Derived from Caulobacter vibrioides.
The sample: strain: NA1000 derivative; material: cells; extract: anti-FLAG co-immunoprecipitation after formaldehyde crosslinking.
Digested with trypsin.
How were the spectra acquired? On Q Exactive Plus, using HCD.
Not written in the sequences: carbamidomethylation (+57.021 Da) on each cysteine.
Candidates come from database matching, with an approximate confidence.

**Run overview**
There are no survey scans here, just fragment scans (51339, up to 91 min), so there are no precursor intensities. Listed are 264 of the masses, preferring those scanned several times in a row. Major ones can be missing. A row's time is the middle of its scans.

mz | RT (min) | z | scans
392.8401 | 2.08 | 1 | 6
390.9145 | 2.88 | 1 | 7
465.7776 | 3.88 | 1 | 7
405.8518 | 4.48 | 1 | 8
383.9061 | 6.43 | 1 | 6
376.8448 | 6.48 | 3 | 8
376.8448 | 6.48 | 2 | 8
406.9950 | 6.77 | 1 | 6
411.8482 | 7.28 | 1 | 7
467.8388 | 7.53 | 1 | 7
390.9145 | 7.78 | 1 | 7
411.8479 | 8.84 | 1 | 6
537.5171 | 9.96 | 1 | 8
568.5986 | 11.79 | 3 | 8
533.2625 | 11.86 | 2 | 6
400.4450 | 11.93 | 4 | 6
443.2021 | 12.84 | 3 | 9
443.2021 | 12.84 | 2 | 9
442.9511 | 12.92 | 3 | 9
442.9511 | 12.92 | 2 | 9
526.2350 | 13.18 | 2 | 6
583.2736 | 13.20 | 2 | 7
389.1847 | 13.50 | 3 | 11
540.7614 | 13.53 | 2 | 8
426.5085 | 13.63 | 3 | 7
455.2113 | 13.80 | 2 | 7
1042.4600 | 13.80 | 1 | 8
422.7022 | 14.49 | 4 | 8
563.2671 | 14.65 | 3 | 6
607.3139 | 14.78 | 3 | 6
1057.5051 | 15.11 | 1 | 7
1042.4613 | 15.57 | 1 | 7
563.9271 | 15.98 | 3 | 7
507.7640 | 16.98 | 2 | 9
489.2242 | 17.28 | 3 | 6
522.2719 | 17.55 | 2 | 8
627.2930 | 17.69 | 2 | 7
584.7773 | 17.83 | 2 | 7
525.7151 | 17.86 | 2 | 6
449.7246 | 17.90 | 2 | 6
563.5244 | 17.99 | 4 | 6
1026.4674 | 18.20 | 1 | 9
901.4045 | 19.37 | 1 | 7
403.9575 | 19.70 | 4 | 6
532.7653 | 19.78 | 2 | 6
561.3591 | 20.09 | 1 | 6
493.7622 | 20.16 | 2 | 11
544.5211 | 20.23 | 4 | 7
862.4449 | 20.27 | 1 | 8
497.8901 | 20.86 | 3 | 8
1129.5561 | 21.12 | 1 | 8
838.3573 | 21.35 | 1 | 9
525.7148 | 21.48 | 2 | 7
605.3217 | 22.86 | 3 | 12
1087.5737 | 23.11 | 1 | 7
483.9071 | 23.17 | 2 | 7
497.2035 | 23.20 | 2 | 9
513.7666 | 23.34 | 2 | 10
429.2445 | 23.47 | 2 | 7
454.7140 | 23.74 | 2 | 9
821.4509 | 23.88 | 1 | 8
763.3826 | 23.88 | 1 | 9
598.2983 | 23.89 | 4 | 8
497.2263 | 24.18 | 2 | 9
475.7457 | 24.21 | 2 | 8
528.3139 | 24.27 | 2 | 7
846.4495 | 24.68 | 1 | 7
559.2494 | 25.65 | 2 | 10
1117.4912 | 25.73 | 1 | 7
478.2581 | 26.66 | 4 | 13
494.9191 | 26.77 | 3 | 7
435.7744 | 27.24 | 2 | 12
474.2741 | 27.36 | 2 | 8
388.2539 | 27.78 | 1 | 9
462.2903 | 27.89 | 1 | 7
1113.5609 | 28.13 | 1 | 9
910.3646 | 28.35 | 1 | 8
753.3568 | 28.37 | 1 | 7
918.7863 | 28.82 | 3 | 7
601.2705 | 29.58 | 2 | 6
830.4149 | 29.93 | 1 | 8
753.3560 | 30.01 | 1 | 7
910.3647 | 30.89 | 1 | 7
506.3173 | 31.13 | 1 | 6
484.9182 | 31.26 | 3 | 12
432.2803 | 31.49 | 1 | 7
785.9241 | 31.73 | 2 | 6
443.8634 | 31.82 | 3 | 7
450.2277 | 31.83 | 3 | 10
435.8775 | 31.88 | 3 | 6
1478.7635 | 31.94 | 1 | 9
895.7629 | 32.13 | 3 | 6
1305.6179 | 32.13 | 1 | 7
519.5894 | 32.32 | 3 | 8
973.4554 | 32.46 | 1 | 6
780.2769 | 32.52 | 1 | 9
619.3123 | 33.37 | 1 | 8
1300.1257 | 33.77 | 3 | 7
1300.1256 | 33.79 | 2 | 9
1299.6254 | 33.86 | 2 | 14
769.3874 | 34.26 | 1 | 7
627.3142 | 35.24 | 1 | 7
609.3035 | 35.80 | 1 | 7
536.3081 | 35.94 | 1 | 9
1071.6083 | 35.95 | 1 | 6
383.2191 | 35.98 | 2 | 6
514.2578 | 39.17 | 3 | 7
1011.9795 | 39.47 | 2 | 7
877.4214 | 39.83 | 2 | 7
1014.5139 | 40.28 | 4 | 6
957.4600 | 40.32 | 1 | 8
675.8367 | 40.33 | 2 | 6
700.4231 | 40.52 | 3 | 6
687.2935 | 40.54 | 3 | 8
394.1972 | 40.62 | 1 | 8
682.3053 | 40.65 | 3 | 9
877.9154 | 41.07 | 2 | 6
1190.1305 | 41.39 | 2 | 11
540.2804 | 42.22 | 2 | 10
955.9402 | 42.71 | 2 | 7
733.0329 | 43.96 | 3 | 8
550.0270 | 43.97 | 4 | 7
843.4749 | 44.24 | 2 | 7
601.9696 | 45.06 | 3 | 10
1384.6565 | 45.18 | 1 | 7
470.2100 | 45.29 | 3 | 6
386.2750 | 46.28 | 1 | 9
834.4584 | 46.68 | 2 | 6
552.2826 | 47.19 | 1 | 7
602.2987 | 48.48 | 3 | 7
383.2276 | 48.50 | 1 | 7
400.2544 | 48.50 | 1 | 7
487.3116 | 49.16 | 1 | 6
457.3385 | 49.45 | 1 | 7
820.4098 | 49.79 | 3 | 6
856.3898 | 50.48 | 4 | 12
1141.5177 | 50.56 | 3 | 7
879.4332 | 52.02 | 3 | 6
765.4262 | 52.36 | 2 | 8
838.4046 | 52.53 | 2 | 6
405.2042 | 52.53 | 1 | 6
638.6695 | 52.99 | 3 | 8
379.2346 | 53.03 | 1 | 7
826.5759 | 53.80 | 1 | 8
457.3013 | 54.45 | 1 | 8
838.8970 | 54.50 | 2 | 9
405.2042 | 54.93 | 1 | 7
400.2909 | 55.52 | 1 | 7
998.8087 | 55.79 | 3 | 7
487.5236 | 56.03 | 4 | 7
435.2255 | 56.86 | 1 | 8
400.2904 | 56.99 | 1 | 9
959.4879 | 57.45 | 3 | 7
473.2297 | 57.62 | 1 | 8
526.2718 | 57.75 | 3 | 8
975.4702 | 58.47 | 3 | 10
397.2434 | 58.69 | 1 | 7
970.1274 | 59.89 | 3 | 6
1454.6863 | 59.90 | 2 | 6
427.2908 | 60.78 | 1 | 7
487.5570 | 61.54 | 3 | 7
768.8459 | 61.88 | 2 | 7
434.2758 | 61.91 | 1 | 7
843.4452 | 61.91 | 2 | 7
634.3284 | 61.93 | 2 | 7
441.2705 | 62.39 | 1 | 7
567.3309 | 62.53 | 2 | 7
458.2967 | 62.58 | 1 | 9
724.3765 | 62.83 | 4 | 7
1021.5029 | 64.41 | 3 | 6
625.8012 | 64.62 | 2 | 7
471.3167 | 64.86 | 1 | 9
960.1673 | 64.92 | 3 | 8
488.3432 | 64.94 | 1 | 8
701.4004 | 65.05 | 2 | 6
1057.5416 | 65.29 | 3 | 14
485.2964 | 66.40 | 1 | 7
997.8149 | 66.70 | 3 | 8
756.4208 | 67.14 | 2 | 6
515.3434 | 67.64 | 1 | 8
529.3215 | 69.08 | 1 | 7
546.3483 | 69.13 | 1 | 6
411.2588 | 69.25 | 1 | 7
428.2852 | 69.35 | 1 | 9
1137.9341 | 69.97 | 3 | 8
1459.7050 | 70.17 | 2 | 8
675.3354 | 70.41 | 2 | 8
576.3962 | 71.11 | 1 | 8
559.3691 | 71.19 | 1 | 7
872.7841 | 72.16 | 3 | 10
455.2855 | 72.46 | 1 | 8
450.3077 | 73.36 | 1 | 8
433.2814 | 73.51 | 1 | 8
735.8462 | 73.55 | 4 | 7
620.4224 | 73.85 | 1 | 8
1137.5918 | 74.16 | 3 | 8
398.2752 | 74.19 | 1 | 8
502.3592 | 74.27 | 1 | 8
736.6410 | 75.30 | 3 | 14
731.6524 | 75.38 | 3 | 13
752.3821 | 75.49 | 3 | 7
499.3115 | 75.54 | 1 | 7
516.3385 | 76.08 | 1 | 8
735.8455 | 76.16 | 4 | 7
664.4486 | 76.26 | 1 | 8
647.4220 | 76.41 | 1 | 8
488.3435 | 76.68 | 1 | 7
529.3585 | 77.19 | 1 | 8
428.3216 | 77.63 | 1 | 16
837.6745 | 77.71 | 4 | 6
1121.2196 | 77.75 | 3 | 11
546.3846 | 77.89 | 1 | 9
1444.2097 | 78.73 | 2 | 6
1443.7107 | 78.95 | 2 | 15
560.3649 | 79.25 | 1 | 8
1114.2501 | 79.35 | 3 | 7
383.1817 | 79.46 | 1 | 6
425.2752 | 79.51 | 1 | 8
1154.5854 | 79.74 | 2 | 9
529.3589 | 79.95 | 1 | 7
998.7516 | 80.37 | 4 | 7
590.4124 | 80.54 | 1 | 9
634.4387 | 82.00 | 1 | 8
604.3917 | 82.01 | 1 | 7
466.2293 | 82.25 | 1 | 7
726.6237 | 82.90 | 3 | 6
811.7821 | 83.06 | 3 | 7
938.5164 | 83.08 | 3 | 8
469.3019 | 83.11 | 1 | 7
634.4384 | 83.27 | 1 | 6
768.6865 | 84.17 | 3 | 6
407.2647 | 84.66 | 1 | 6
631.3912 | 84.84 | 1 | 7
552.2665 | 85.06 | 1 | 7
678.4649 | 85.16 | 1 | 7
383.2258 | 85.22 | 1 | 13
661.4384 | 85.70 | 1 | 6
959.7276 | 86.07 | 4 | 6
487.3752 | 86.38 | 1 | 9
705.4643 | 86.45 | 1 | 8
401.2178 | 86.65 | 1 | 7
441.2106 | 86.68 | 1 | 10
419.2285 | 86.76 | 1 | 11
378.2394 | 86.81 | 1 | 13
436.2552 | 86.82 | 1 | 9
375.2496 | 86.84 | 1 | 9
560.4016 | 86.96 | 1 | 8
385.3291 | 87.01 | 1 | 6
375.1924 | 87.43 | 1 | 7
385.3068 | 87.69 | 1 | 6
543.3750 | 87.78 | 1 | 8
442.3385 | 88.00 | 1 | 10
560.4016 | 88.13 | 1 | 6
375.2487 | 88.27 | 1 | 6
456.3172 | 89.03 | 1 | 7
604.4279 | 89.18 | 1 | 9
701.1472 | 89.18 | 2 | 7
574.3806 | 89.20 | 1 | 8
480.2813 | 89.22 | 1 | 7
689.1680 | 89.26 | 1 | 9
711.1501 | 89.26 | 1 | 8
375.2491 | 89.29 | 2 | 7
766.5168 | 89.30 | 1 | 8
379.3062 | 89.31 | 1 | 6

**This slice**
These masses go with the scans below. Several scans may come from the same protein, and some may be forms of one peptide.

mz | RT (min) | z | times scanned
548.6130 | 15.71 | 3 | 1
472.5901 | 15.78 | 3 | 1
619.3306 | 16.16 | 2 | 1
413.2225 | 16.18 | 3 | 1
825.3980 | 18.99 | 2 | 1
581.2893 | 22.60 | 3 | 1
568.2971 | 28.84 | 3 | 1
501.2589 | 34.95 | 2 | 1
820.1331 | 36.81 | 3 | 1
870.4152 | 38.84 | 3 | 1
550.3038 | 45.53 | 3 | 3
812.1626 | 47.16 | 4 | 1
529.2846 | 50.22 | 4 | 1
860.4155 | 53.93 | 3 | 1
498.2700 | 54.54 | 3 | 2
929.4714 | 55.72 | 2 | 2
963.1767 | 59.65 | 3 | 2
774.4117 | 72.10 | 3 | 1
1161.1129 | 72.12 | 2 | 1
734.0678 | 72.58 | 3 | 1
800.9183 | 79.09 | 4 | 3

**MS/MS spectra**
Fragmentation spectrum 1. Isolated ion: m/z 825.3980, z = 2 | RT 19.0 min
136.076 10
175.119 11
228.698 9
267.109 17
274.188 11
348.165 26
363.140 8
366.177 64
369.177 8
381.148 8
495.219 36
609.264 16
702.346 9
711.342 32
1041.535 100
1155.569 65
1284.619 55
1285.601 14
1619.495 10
Rank 1: DIHENPELGNQEVR, confident, 99%
Ion assignments:
mz,ion
175.119,y1
267.109,HE internal
274.188,y2
348.165,b3-H2O
366.177,b3
495.219,b4
609.264,b5
702.346,y6
711.342,y12²⁺
1041.535,y9
1155.569,y10
1284.619,y11

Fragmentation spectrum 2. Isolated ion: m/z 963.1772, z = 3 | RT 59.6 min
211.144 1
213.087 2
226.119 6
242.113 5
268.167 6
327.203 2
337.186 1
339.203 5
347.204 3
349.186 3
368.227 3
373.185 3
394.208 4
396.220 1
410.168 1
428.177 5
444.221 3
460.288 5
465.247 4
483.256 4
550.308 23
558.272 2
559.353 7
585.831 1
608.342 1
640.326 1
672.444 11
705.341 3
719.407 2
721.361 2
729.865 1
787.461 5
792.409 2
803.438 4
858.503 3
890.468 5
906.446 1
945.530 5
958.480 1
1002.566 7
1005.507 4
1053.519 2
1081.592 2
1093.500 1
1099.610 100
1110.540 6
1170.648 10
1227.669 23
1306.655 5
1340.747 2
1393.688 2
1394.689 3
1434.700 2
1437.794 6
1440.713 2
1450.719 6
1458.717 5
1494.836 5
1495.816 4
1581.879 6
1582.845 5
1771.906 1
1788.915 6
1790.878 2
Rank 1: YGKPQFANFGPVSGPLGAPGSADIVLTAR, confident, 99%
Ion assignments:
mz,ion
211.144,PL internal
226.119,PQ internal
242.113,SGP internal
268.167,GPL internal
339.203,PLGA internal
347.204,y3
349.186,b3
373.185,PQF internal
428.177,PGSAD internal
444.221,PQFA internal
460.288,y4
550.308,y11²⁺
559.353,y5
585.831,y12²⁺
672.444,y6
705.341,PQFANF internal
719.407,y15²⁺
721.361,b6
787.461,y7
792.409,b7
858.503,y8
906.446,b8
945.530,y9
1002.566,y10
1053.519,b9
1081.592,y11-H2O
1093.500,b10-NH3
1099.610,y11
1110.540,b10
1170.648,y12
1227.669,y13
1306.655,b12
1340.747,y14
1393.688,b13
1394.689,b13 13C
1437.794,y15
1450.719,b14
1494.836,y16
1581.879,y17
1771.906,b18-NH3
1788.915,b18

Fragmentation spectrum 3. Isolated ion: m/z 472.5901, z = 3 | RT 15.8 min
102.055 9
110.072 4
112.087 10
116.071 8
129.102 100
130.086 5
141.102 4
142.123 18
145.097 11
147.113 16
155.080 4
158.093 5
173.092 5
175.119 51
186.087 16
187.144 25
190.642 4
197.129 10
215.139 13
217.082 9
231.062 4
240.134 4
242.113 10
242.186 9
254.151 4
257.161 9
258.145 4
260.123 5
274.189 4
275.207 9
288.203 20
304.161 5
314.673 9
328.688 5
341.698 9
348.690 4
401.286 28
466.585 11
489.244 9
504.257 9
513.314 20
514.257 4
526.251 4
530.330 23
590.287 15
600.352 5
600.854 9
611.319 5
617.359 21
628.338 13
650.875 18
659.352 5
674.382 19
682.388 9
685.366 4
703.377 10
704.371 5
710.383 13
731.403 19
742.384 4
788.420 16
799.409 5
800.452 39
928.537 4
Rank 1: RKLDDGGGSELIR, confident, 99%
Ion assignments:
mz,ion
102.055,immonium E
112.087,immonium R-NH3
158.093,y1-NH3
175.119,y1
190.642,b3-H2O²⁺
257.161,b4²⁺
288.203,y2
314.673,b5²⁺
328.688,y6-H2O²⁺
401.286,y3
466.585,precursor-H2O³⁺
513.314,b4
530.330,y4
611.319,b5-NH3
617.359,y5
628.338,b5
674.382,y6
685.366,b6
731.403,y7
742.384,b7
788.420,y8
799.409,b8
Further peaks fit a co-eluting peptide: LERDPVITQADR [z=3] - y4 489.244, y5 590.287, y6 703.377, b6 710.383

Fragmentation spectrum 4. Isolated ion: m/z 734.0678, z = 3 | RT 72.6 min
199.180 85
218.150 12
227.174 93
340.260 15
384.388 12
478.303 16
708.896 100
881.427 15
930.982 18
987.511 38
Rank 1: ILIVDDDPGIRDVVSDFLAK, probable, 90%
Ion assignments:
mz,ion
199.180,a2
218.150,y2
227.174,b2
340.260,b3
478.303,y4
708.896,y13²⁺
881.427,y16²⁺
930.982,y17²⁺
987.511,y18²⁺

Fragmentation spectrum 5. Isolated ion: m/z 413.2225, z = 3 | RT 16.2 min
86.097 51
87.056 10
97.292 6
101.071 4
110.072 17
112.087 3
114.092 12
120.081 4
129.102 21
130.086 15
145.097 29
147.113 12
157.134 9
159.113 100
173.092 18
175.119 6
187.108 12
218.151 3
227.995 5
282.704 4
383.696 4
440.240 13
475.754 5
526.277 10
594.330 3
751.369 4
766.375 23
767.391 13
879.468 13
Rank 1: SVTAIGDRYGAK, confident, 99%
Ion assignments:
mz,ion
86.097,immonium L/I
112.087,immonium R-NH3
129.102,y1-H2O
130.086,y1-NH3
145.097,TA-CO internal
147.113,y1
159.113,a2
173.092,TA internal
187.108,b2
218.151,y2
383.696,y7²⁺
440.240,y8²⁺
475.754,y9²⁺
526.277,y10²⁺
594.330,y5
766.375,y7
879.468,y8

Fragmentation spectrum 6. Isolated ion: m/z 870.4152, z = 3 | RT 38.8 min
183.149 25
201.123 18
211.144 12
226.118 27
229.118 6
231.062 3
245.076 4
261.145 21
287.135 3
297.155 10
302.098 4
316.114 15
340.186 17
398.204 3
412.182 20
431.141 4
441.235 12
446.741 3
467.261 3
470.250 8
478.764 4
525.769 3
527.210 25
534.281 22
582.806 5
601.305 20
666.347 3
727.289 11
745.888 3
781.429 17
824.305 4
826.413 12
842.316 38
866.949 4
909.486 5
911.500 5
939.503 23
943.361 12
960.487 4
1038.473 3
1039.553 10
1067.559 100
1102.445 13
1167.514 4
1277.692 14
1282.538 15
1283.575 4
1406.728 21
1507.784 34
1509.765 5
Rank 1: none found

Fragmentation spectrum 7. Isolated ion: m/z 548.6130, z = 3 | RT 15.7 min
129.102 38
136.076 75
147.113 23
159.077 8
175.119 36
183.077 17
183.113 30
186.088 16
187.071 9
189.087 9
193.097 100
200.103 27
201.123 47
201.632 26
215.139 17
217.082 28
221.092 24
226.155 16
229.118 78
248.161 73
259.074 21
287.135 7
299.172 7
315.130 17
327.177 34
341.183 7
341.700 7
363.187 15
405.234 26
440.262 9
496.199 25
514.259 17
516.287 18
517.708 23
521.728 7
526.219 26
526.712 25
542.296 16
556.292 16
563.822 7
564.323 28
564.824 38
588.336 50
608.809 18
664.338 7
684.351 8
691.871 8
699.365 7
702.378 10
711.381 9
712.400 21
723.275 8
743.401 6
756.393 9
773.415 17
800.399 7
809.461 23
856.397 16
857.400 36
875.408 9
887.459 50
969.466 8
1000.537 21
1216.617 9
Rank 1: LDAQSEINANPKDTK, confident, 99%
Ion assignments:
mz,ion
129.102,y1-H2O
147.113,y1
201.123,a2
229.118,b2
248.161,y2
287.135,AQS internal
299.172,INA internal
315.130,DAQ internal
341.183,PKD internal
363.187,y3
556.292,y10-H2O²⁺
588.336,y5
608.809,y11²⁺
702.378,y6
756.393,y7-NH3
773.415,y7
887.459,y8
1000.537,y9
1216.617,y11

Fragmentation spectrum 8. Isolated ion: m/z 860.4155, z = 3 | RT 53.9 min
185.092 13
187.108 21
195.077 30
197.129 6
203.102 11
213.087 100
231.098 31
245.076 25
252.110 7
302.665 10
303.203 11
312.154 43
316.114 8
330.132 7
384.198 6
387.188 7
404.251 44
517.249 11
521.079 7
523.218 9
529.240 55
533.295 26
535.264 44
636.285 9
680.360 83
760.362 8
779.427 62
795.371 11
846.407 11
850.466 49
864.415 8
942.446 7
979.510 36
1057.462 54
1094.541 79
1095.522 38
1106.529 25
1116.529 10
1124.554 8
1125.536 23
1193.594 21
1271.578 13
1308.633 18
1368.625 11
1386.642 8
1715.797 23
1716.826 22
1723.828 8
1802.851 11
Rank 1: ETVPVNHSPYFDVDEAVFETGVK, confident, 99%
Ion assignments:
mz,ion
185.092,SP internal
197.129,VP internal
203.102,a2
213.087,b2-H2O
231.098,b2
245.076,DE internal
252.110,NH internal
303.203,y3
312.154,b3-H2O
316.114,DEA internal
330.132,DVD internal
387.188,ETGV internal
404.251,y4
523.218,PYFD internal
533.295,y5
535.264,PVNHS internal
680.360,y6
760.362,b7-NH3
779.427,y7
846.407,b8-H2O
850.466,y8
864.415,b8
979.510,y9
1094.541,y10
1106.529,b10-H2O
1116.529,y20-H2O²⁺
1124.554,b10
1125.536,y20²⁺
1193.594,y11
1308.633,y12
1368.625,b12-H2O
1386.642,b12
1715.797,y15
1802.851,y16

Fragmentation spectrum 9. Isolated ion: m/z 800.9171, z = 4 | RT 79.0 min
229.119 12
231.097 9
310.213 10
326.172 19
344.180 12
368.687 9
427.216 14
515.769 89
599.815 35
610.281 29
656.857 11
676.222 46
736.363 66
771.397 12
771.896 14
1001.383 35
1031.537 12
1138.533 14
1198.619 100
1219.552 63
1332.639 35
Rank 1: LDADFDRTVADIITLTEIPAPPFKEEQR, possible, 60%
Ion assignments:
mz,ion
229.119,b2
231.097,TE internal
344.180,y8³⁺
515.769,y8²⁺
599.815,y10²⁺
610.281,b11²⁺
771.397,y13²⁺
771.896,y13²⁺ 13C
1198.619,y10
1219.552,b11
1332.639,b12

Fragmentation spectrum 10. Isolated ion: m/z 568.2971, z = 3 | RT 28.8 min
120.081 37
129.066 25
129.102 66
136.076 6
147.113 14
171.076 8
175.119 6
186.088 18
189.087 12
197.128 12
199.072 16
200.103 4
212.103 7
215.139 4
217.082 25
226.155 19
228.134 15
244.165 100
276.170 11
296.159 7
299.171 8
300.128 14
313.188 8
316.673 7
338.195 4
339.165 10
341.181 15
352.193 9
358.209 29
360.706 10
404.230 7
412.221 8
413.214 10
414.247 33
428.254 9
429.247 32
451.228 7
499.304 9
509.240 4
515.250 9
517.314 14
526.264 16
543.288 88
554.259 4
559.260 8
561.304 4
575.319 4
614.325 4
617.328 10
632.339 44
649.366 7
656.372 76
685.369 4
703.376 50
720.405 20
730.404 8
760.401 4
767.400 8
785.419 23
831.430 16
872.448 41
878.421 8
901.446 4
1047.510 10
Rank 1: AGFKLDAQSEINANPK, confident, 99%
Ion assignments:
mz,ion
120.081,immonium F
129.066,b2
129.102,y1-H2O
147.113,y1
186.088,NA internal
189.087,SE-CO internal
199.072,SE-H2O internal
200.103,AQ internal
212.103,NP internal
217.082,SE internal
226.155,y2-H2O
228.134,IN internal
244.165,y2
276.170,FK internal
299.171,INA internal
300.128,NAN internal
316.673,b6²⁺
341.181,y3-NH3
352.193,b7²⁺
358.209,y3
404.230,b4
412.221,y4-NH3
413.214,INAN internal
429.247,y4
451.228,b9-NH3²⁺
499.304,b5-H2O
515.250,b10-H2O²⁺
517.314,b5
526.264,y5-NH3
543.288,y5
614.325,b6-H2O
632.339,b6
656.372,y6
685.369,b7-H2O
703.376,b7
767.400,y7-H2O
785.419,y7
831.430,b8
872.448,y8
901.446,b9-NH3
1047.510,b10

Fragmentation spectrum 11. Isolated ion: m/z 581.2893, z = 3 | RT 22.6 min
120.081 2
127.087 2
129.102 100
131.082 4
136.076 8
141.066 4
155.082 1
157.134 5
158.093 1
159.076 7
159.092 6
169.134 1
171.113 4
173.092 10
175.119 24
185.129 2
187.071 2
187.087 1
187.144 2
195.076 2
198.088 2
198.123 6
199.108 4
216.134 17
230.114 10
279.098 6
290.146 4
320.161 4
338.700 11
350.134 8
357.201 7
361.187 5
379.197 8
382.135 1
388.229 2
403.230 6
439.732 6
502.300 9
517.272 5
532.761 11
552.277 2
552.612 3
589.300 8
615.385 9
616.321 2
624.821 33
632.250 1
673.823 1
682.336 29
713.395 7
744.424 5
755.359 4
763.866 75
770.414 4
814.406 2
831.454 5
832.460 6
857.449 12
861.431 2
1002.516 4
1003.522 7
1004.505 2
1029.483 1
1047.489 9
Rank 1: SKYDAIGESDRMTLR, confident, 99%
Ion assignments:
mz,ion
136.076,immonium Y
157.134,AI-CO internal
158.093,y1-NH3
159.076,DA-CO internal
171.113,IG internal
175.119,y1
185.129,AI internal
187.071,DA internal
198.123,b2-H2O
199.108,b2-NH3
216.134,b2
279.098,YD internal
338.700,y5²⁺
350.134,YDA internal
361.187,b3-H2O
379.197,b3
439.732,y7²⁺
532.761,y9²⁺
552.277,y14³⁺
589.300,y10²⁺
624.821,y11²⁺
673.823,y12-NH3²⁺
682.336,y12²⁺
755.359,y13-NH3²⁺
763.866,y13²⁺
861.431,y7-NH3
1047.489,y9-NH3

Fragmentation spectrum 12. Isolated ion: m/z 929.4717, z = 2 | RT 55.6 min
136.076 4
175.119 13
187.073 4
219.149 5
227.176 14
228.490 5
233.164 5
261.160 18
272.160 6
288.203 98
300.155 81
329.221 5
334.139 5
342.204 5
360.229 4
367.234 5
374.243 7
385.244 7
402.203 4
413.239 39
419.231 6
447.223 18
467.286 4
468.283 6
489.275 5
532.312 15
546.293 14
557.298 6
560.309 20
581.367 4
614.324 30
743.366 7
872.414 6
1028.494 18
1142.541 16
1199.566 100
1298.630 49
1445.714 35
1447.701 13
Rank 1: ADILFVGNVGEEGPGDLR, confident, 99%
Ion assignments:
mz,ion
175.119,y1
187.073,b2
227.176,IL internal
233.164,LF-CO internal
261.160,LF internal
272.160,a3
288.203,y2
300.155,b3
342.204,DIL internal
360.229,LFV internal
374.243,ILF internal
385.244,a4
413.239,b4
532.312,a5
557.298,y5
560.309,b5
614.324,y6
743.366,y7
872.414,y8
1028.494,y10
1142.541,y11
1199.566,y12
1298.630,y13
1445.714,y14

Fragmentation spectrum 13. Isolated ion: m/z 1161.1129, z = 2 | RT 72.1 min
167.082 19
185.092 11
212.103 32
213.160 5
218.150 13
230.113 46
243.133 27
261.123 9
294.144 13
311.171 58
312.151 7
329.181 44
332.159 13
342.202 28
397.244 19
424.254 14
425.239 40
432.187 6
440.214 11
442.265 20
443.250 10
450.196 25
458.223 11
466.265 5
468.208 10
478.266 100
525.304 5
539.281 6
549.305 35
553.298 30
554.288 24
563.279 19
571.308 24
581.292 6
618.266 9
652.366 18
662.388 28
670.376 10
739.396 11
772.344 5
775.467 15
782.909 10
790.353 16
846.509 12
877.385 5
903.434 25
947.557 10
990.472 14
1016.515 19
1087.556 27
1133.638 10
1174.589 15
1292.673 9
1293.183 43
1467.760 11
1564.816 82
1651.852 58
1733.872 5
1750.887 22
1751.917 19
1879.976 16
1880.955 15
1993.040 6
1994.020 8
Rank 1: QTVIEVSPGGGYWTAILAPYAK, confident, 99%
Ion assignments:
mz,ion
167.082,SP-H2O internal
185.092,SP internal
212.103,b2-H2O
213.160,VI internal
218.150,y2
230.113,b2
243.133,IE internal
261.123,PY internal
311.171,b3-H2O
312.151,b3-NH3
329.181,b3
332.159,APY internal
342.202,VIE internal
424.254,b4-H2O
425.239,b4-NH3
432.187,PGGGY internal
442.265,b4
443.250,TVIE internal
478.266,y4
549.305,y5
553.298,b5-H2O
554.288,b5-NH3
571.308,b5
618.266,PGGGYW internal
652.366,b6-H2O
662.388,y6
670.376,b6
739.396,b7-H2O
775.467,y7
782.909,y15²⁺
846.509,y8
947.557,y9
1133.638,y10
1467.760,y14
1564.816,y15
1651.852,y16
1733.872,y17-NH3
1879.976,y18
1993.040,y19

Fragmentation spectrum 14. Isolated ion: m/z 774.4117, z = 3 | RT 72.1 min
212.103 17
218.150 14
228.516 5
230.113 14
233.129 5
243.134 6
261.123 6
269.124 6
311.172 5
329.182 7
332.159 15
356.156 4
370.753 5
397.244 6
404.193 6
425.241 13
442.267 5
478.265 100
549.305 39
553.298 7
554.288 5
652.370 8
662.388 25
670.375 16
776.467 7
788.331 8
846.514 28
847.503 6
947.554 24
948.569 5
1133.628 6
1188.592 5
The same neutral mass as scan 13, in a different charge state and at about the same time. Shared peaks include that scan's b6, y2, y4, y5, y6, y8, y9 and y10.
Rank 1: QTVIEVSPGGGYWTAILAPYAK, confident, 99%
Ion assignments:
mz,ion
212.103,b2-H2O
218.150,y2
230.113,b2
233.129,PY-CO internal
243.134,IE internal
261.123,PY internal
269.124,PGGG internal
311.172,b3-H2O
329.182,b3
332.159,APY internal
425.241,b4-NH3
442.267,b4
478.265,y4
549.305,y5
553.298,b5-H2O
554.288,b5-NH3
652.370,b6-H2O
662.388,y6
670.375,b6
846.514,y8
947.554,y9
1133.628,y10
1188.592,b12

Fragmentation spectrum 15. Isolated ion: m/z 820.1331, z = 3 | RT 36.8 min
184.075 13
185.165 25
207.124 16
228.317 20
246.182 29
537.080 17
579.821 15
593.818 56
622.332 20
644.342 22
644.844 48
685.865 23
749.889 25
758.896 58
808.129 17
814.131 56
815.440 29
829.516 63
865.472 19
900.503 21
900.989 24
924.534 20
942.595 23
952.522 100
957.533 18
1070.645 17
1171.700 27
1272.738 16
Rank 1: VIGERPAGATPHTTQIVALTAGAVK, probable, 90%
Ion assignments:
mz,ion
185.165,a2
246.182,y2
593.818,b12²⁺
644.342,b13²⁺
685.865,b14-H2O²⁺
749.889,b15-H2O²⁺
758.896,b15²⁺
814.131,precursor-H2O³⁺
815.440,b16²⁺
829.516,y9
900.503,b18²⁺
942.595,y10
952.522,b10
1070.645,y11
1171.700,y12
1272.738,y13

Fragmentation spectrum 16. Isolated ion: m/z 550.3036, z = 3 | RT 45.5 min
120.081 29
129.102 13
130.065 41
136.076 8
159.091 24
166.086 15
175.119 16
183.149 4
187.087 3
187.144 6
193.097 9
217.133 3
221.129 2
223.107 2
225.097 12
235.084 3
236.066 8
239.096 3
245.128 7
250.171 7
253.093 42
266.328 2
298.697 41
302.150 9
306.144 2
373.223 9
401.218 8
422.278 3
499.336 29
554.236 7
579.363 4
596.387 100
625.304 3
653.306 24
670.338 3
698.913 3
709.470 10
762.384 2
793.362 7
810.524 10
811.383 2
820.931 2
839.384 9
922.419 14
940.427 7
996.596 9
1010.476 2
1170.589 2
Rank 1: DHPFGVWTLPPVKR, confident, 99%
Ion assignments:
mz,ion
120.081,immonium F
159.091,immonium W
175.119,y1
217.133,PF-CO internal
225.097,a2
235.084,b2-H2O
245.128,PF internal
250.171,y4²⁺
253.093,b2
298.697,y5²⁺
302.150,PFG internal
401.218,WTL internal
422.278,PPVK internal
499.336,y4
554.236,b5
579.363,y5-NH3
596.387,y5
625.304,a6
653.306,b6
698.913,y12²⁺
709.470,y6
810.524,y7
811.383,a7
839.384,b7
922.419,b8-H2O
940.427,b8
996.596,y8

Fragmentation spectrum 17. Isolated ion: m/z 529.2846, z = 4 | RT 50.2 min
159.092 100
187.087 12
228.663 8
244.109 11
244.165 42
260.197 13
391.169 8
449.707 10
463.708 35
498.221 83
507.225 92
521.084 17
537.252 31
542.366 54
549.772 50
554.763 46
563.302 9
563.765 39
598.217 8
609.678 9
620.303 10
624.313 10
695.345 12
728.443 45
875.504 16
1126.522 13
Rank 1: DGARHPYESLIFWGLKPK, probable, 90%
Ion assignments:
mz,ion
159.092,immonium W
244.109,WG internal
244.165,y2
463.708,b8²⁺
498.221,b9-H2O²⁺
507.225,b9²⁺
537.252,b5
542.366,y5
554.763,b10-H2O²⁺
563.765,b10²⁺
620.303,b11²⁺
728.443,y6
875.504,y7
1126.522,b10

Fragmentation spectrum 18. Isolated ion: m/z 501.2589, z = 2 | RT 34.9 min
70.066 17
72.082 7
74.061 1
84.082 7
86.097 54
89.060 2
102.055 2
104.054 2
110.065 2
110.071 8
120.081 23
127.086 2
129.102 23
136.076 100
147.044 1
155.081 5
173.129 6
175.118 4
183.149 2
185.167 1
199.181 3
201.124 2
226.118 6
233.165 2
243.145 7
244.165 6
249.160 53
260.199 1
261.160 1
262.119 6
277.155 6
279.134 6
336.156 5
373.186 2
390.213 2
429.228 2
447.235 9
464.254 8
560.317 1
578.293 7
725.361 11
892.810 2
Rank 1: YLFNKGPY, likely, 80%
Ion assignments:
mz,ion
70.066,immonium P
84.082,immonium K-NH3
86.097,immonium L/I
120.081,immonium F
127.086,GP-CO internal
136.076,immonium Y
155.081,GP internal
233.165,LF-CO internal
243.145,NK internal
249.160,a2
261.160,LF internal
262.119,FN internal
277.155,b2
279.134,y2
336.156,y3
390.213,FNK internal
447.235,FNKG internal
464.254,y4
578.293,y5
725.361,y6

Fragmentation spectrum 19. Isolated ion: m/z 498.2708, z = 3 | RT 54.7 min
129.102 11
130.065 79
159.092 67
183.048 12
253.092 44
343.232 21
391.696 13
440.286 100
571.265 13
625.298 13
Relative to scan 16, the neutral mass is about 156.10 Da lighter. The peaks in common include scan 16's b2. Shifted by that mass: that scan's y4 to 343.232 (y3 here), y5 to 440.286 (y4 here).
Rank 1: DHPFGVWTLPPVK, probable, 90%
Ion assignments:
mz,ion
129.102,y1-H2O
159.092,immonium W
253.092,b2
343.232,y3
440.286,y4

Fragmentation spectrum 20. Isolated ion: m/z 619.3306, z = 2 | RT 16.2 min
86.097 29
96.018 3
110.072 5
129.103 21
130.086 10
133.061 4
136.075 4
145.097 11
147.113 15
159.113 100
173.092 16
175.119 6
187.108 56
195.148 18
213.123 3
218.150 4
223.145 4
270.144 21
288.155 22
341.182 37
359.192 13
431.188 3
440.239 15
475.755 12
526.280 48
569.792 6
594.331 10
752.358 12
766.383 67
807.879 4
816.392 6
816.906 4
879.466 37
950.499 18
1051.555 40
Same neutral mass as scan 5, at another charge and at about the same time. The peaks in common include that scan's y1, y2, y5, y7, y8, y8²⁺, y9²⁺ and y10²⁺.
Rank 1: SVTAIGDRYGAK, confident, 99%
Ion assignments:
mz,ion
86.097,immonium L/I
129.103,y1-H2O
130.086,y1-NH3
136.075,immonium Y
145.097,TA-CO internal
147.113,y1
159.113,a2
173.092,TA internal
187.108,b2
218.150,y2
270.144,b3-H2O
288.155,b3
341.182,b4-H2O
359.192,b4
440.239,y8²⁺
475.755,y9²⁺
526.280,y10²⁺
594.331,y5
766.383,y7
879.466,y8
950.499,y9
1051.555,y10

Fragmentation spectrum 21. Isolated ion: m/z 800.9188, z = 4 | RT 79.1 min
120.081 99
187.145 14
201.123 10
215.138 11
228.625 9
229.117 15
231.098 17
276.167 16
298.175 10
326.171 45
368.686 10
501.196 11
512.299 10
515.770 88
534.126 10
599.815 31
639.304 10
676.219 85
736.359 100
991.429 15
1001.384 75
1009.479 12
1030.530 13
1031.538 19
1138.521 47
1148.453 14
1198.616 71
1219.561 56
Rank 1: LDADFDRTVADIITLTEIPAPPFKEEQR, possible, 60%
Ion assignments:
mz,ion
120.081,immonium F
187.145,IT-CO internal
201.123,a2
215.138,IT internal
229.117,b2
231.098,TE internal
515.770,y8²⁺
599.815,y10²⁺
1030.530,y8
1198.616,y10
1219.561,b11

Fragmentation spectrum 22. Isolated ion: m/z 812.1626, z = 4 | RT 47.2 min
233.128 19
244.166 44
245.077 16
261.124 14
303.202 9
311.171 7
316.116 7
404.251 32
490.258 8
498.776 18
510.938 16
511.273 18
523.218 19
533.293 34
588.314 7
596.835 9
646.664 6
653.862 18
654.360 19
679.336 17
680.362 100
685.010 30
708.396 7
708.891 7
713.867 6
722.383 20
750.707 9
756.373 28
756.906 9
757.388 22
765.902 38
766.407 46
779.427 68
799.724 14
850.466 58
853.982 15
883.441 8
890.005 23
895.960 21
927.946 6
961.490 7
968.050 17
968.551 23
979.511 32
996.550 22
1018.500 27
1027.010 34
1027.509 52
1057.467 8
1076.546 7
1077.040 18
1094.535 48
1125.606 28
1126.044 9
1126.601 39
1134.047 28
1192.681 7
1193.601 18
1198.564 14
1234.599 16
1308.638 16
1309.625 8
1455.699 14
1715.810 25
Against scan 8, this peptide measures about 666.40 Da heavier. Shared peaks include scan 8's y6, y7, y8, y9, y10, y11, y12 and y15.
Rank 1: KADVPRETVPVNHSPYFDVDEAVFETGVK, confident, 99%
Ion assignments:
mz,ion
233.128,PY-CO internal
245.077,DE internal
261.124,PY internal
303.202,y3
311.171,PVN internal
316.116,DEA internal
404.251,y4
490.258,y9²⁺
498.776,b9²⁺
510.938,b14³⁺
511.273,b14³⁺ 13C
523.218,PYFD internal
533.293,y5
588.314,b11-NH3²⁺
596.835,b11²⁺
646.664,b17³⁺
653.862,b12²⁺
654.360,b12²⁺ 13C
680.362,y6
685.010,b18³⁺
713.867,b13-NH3²⁺
722.383,b13²⁺
750.707,y20³⁺
756.373,b20³⁺
756.906,b14-H2O²⁺
757.388,b14-NH3²⁺
765.902,b14²⁺
766.407,b14²⁺ 13C
779.427,y7
850.466,y8
895.960,b16²⁺
961.490,y9-H2O
968.551,a9
979.511,y9
996.550,b9
1018.500,b18-NH3²⁺
1027.010,b18²⁺
1027.509,b18²⁺ 13C
1076.546,b19²⁺
1094.535,y10
1134.047,b20²⁺
1192.681,b11
1193.601,y11
1198.564,b21²⁺
1308.638,y12
1455.699,y13
1715.810,y15

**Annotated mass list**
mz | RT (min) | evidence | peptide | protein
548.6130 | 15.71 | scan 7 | LDAQSEINANPKDTK | Methyltransferase (A0A0H3CA74)
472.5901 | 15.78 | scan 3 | RKLDDGGGSELIR | Regulatory protein VirG (A0A0H3C6V8)
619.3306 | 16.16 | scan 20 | SVTAIGDRYGAK | N-acyl-L-amino acid amidohydrolase (A0A0H3C9C6)
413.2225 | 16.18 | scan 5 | SVTAIGDRYGAK | N-acyl-L-amino acid amidohydrolase (A0A0H3C9C6)
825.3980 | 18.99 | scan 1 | DIHENPELGNQEVR | N-acyl-L-amino acid amidohydrolase (A0A0H3C9C6)
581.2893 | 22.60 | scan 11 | SKYDAIGESDRMTLR | Methyltransferase (A0A0H3CA74)
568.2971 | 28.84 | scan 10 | AGFKLDAQSEINANPK | Methyltransferase (A0A0H3CA74)
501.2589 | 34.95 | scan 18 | YLFNKGPY (uncertain) | Aminoacyl-histidine dipeptidase (A0A0H3CE08), if the peptide is right
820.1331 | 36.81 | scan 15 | VIGERPAGATPHTTQIVALTAGAVK | Aminoacyl-histidine dipeptidase (A0A0H3CE08)
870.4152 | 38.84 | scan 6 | unknown | -
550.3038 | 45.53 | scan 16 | DHPFGVWTLPPVKR | Methyltransferase (A0A0H3CA74)
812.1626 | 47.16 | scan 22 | KADVPRETVPVNHSPYFDVDEAVFETGVK | N-acyl-L-amino acid amidohydrolase (A0A0H3C9C6)
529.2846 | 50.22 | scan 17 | DGARHPYESLIFWGLKPK | Methyltransferase (A0A0H3CA74)
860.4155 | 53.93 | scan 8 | ETVPVNHSPYFDVDEAVFETGVK | N-acyl-L-amino acid amidohydrolase (A0A0H3C9C6)
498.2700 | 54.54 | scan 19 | DHPFGVWTLPPVK | Methyltransferase (A0A0H3CA74)
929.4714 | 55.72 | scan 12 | ADILFVGNVGEEGPGDLR | Aminoacyl-histidine dipeptidase (A0A0H3CE08)
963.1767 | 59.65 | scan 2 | YGKPQFANFGPVSGPLGAPGSADIVLTAR | Methyltransferase (A0A0H3CA74)
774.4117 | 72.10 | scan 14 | QTVIEVSPGGGYWTAILAPYAK | Methyltransferase (A0A0H3CA74)
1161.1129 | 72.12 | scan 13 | QTVIEVSPGGGYWTAILAPYAK | Methyltransferase (A0A0H3CA74)
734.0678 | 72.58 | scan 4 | ILIVDDDPGIRDVVSDFLAK | Regulatory protein VirG (A0A0H3C6V8)
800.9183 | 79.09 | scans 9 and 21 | LDADFDRTVADIITLTEIPAPPFKEEQR (uncertain) | Aminoacyl-histidine dipeptidase (A0A0H3CE08), if the peptide is right

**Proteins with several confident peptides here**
- Scans 1, 5, 8, 20 and 22: 4 peptides of N-acyl-L-amino acid amidohydrolase (CCNA_02540, A0A0H3C9C6). These scans cover residues 46-59, 315-326 and 391-419 of its 432 residues.
- Scans 2, 7, 10, 11, 13, 14, 16, 17 and 19: 8 peptides of Methyltransferase (CCNA_02340, A0A0H3CA74). These scans cover residues 46-85, 124-152, 214-246 and 261-275 of its 280 residues.
- Scans 3 and 4: 2 peptides of Regulatory protein VirG (CCNA_01240, A0A0H3C6V8). These scans cover residues 22-41 and 225-237 of its 254 residues.
- Scans 12 and 15: 2 peptides of Aminoacyl-histidine dipeptidase (CCNA_03127, A0A0H3CE08). These scans cover residues 172-189 and 339-363 of its 432 residues. Scans 9, 18 and 21 may belong here too.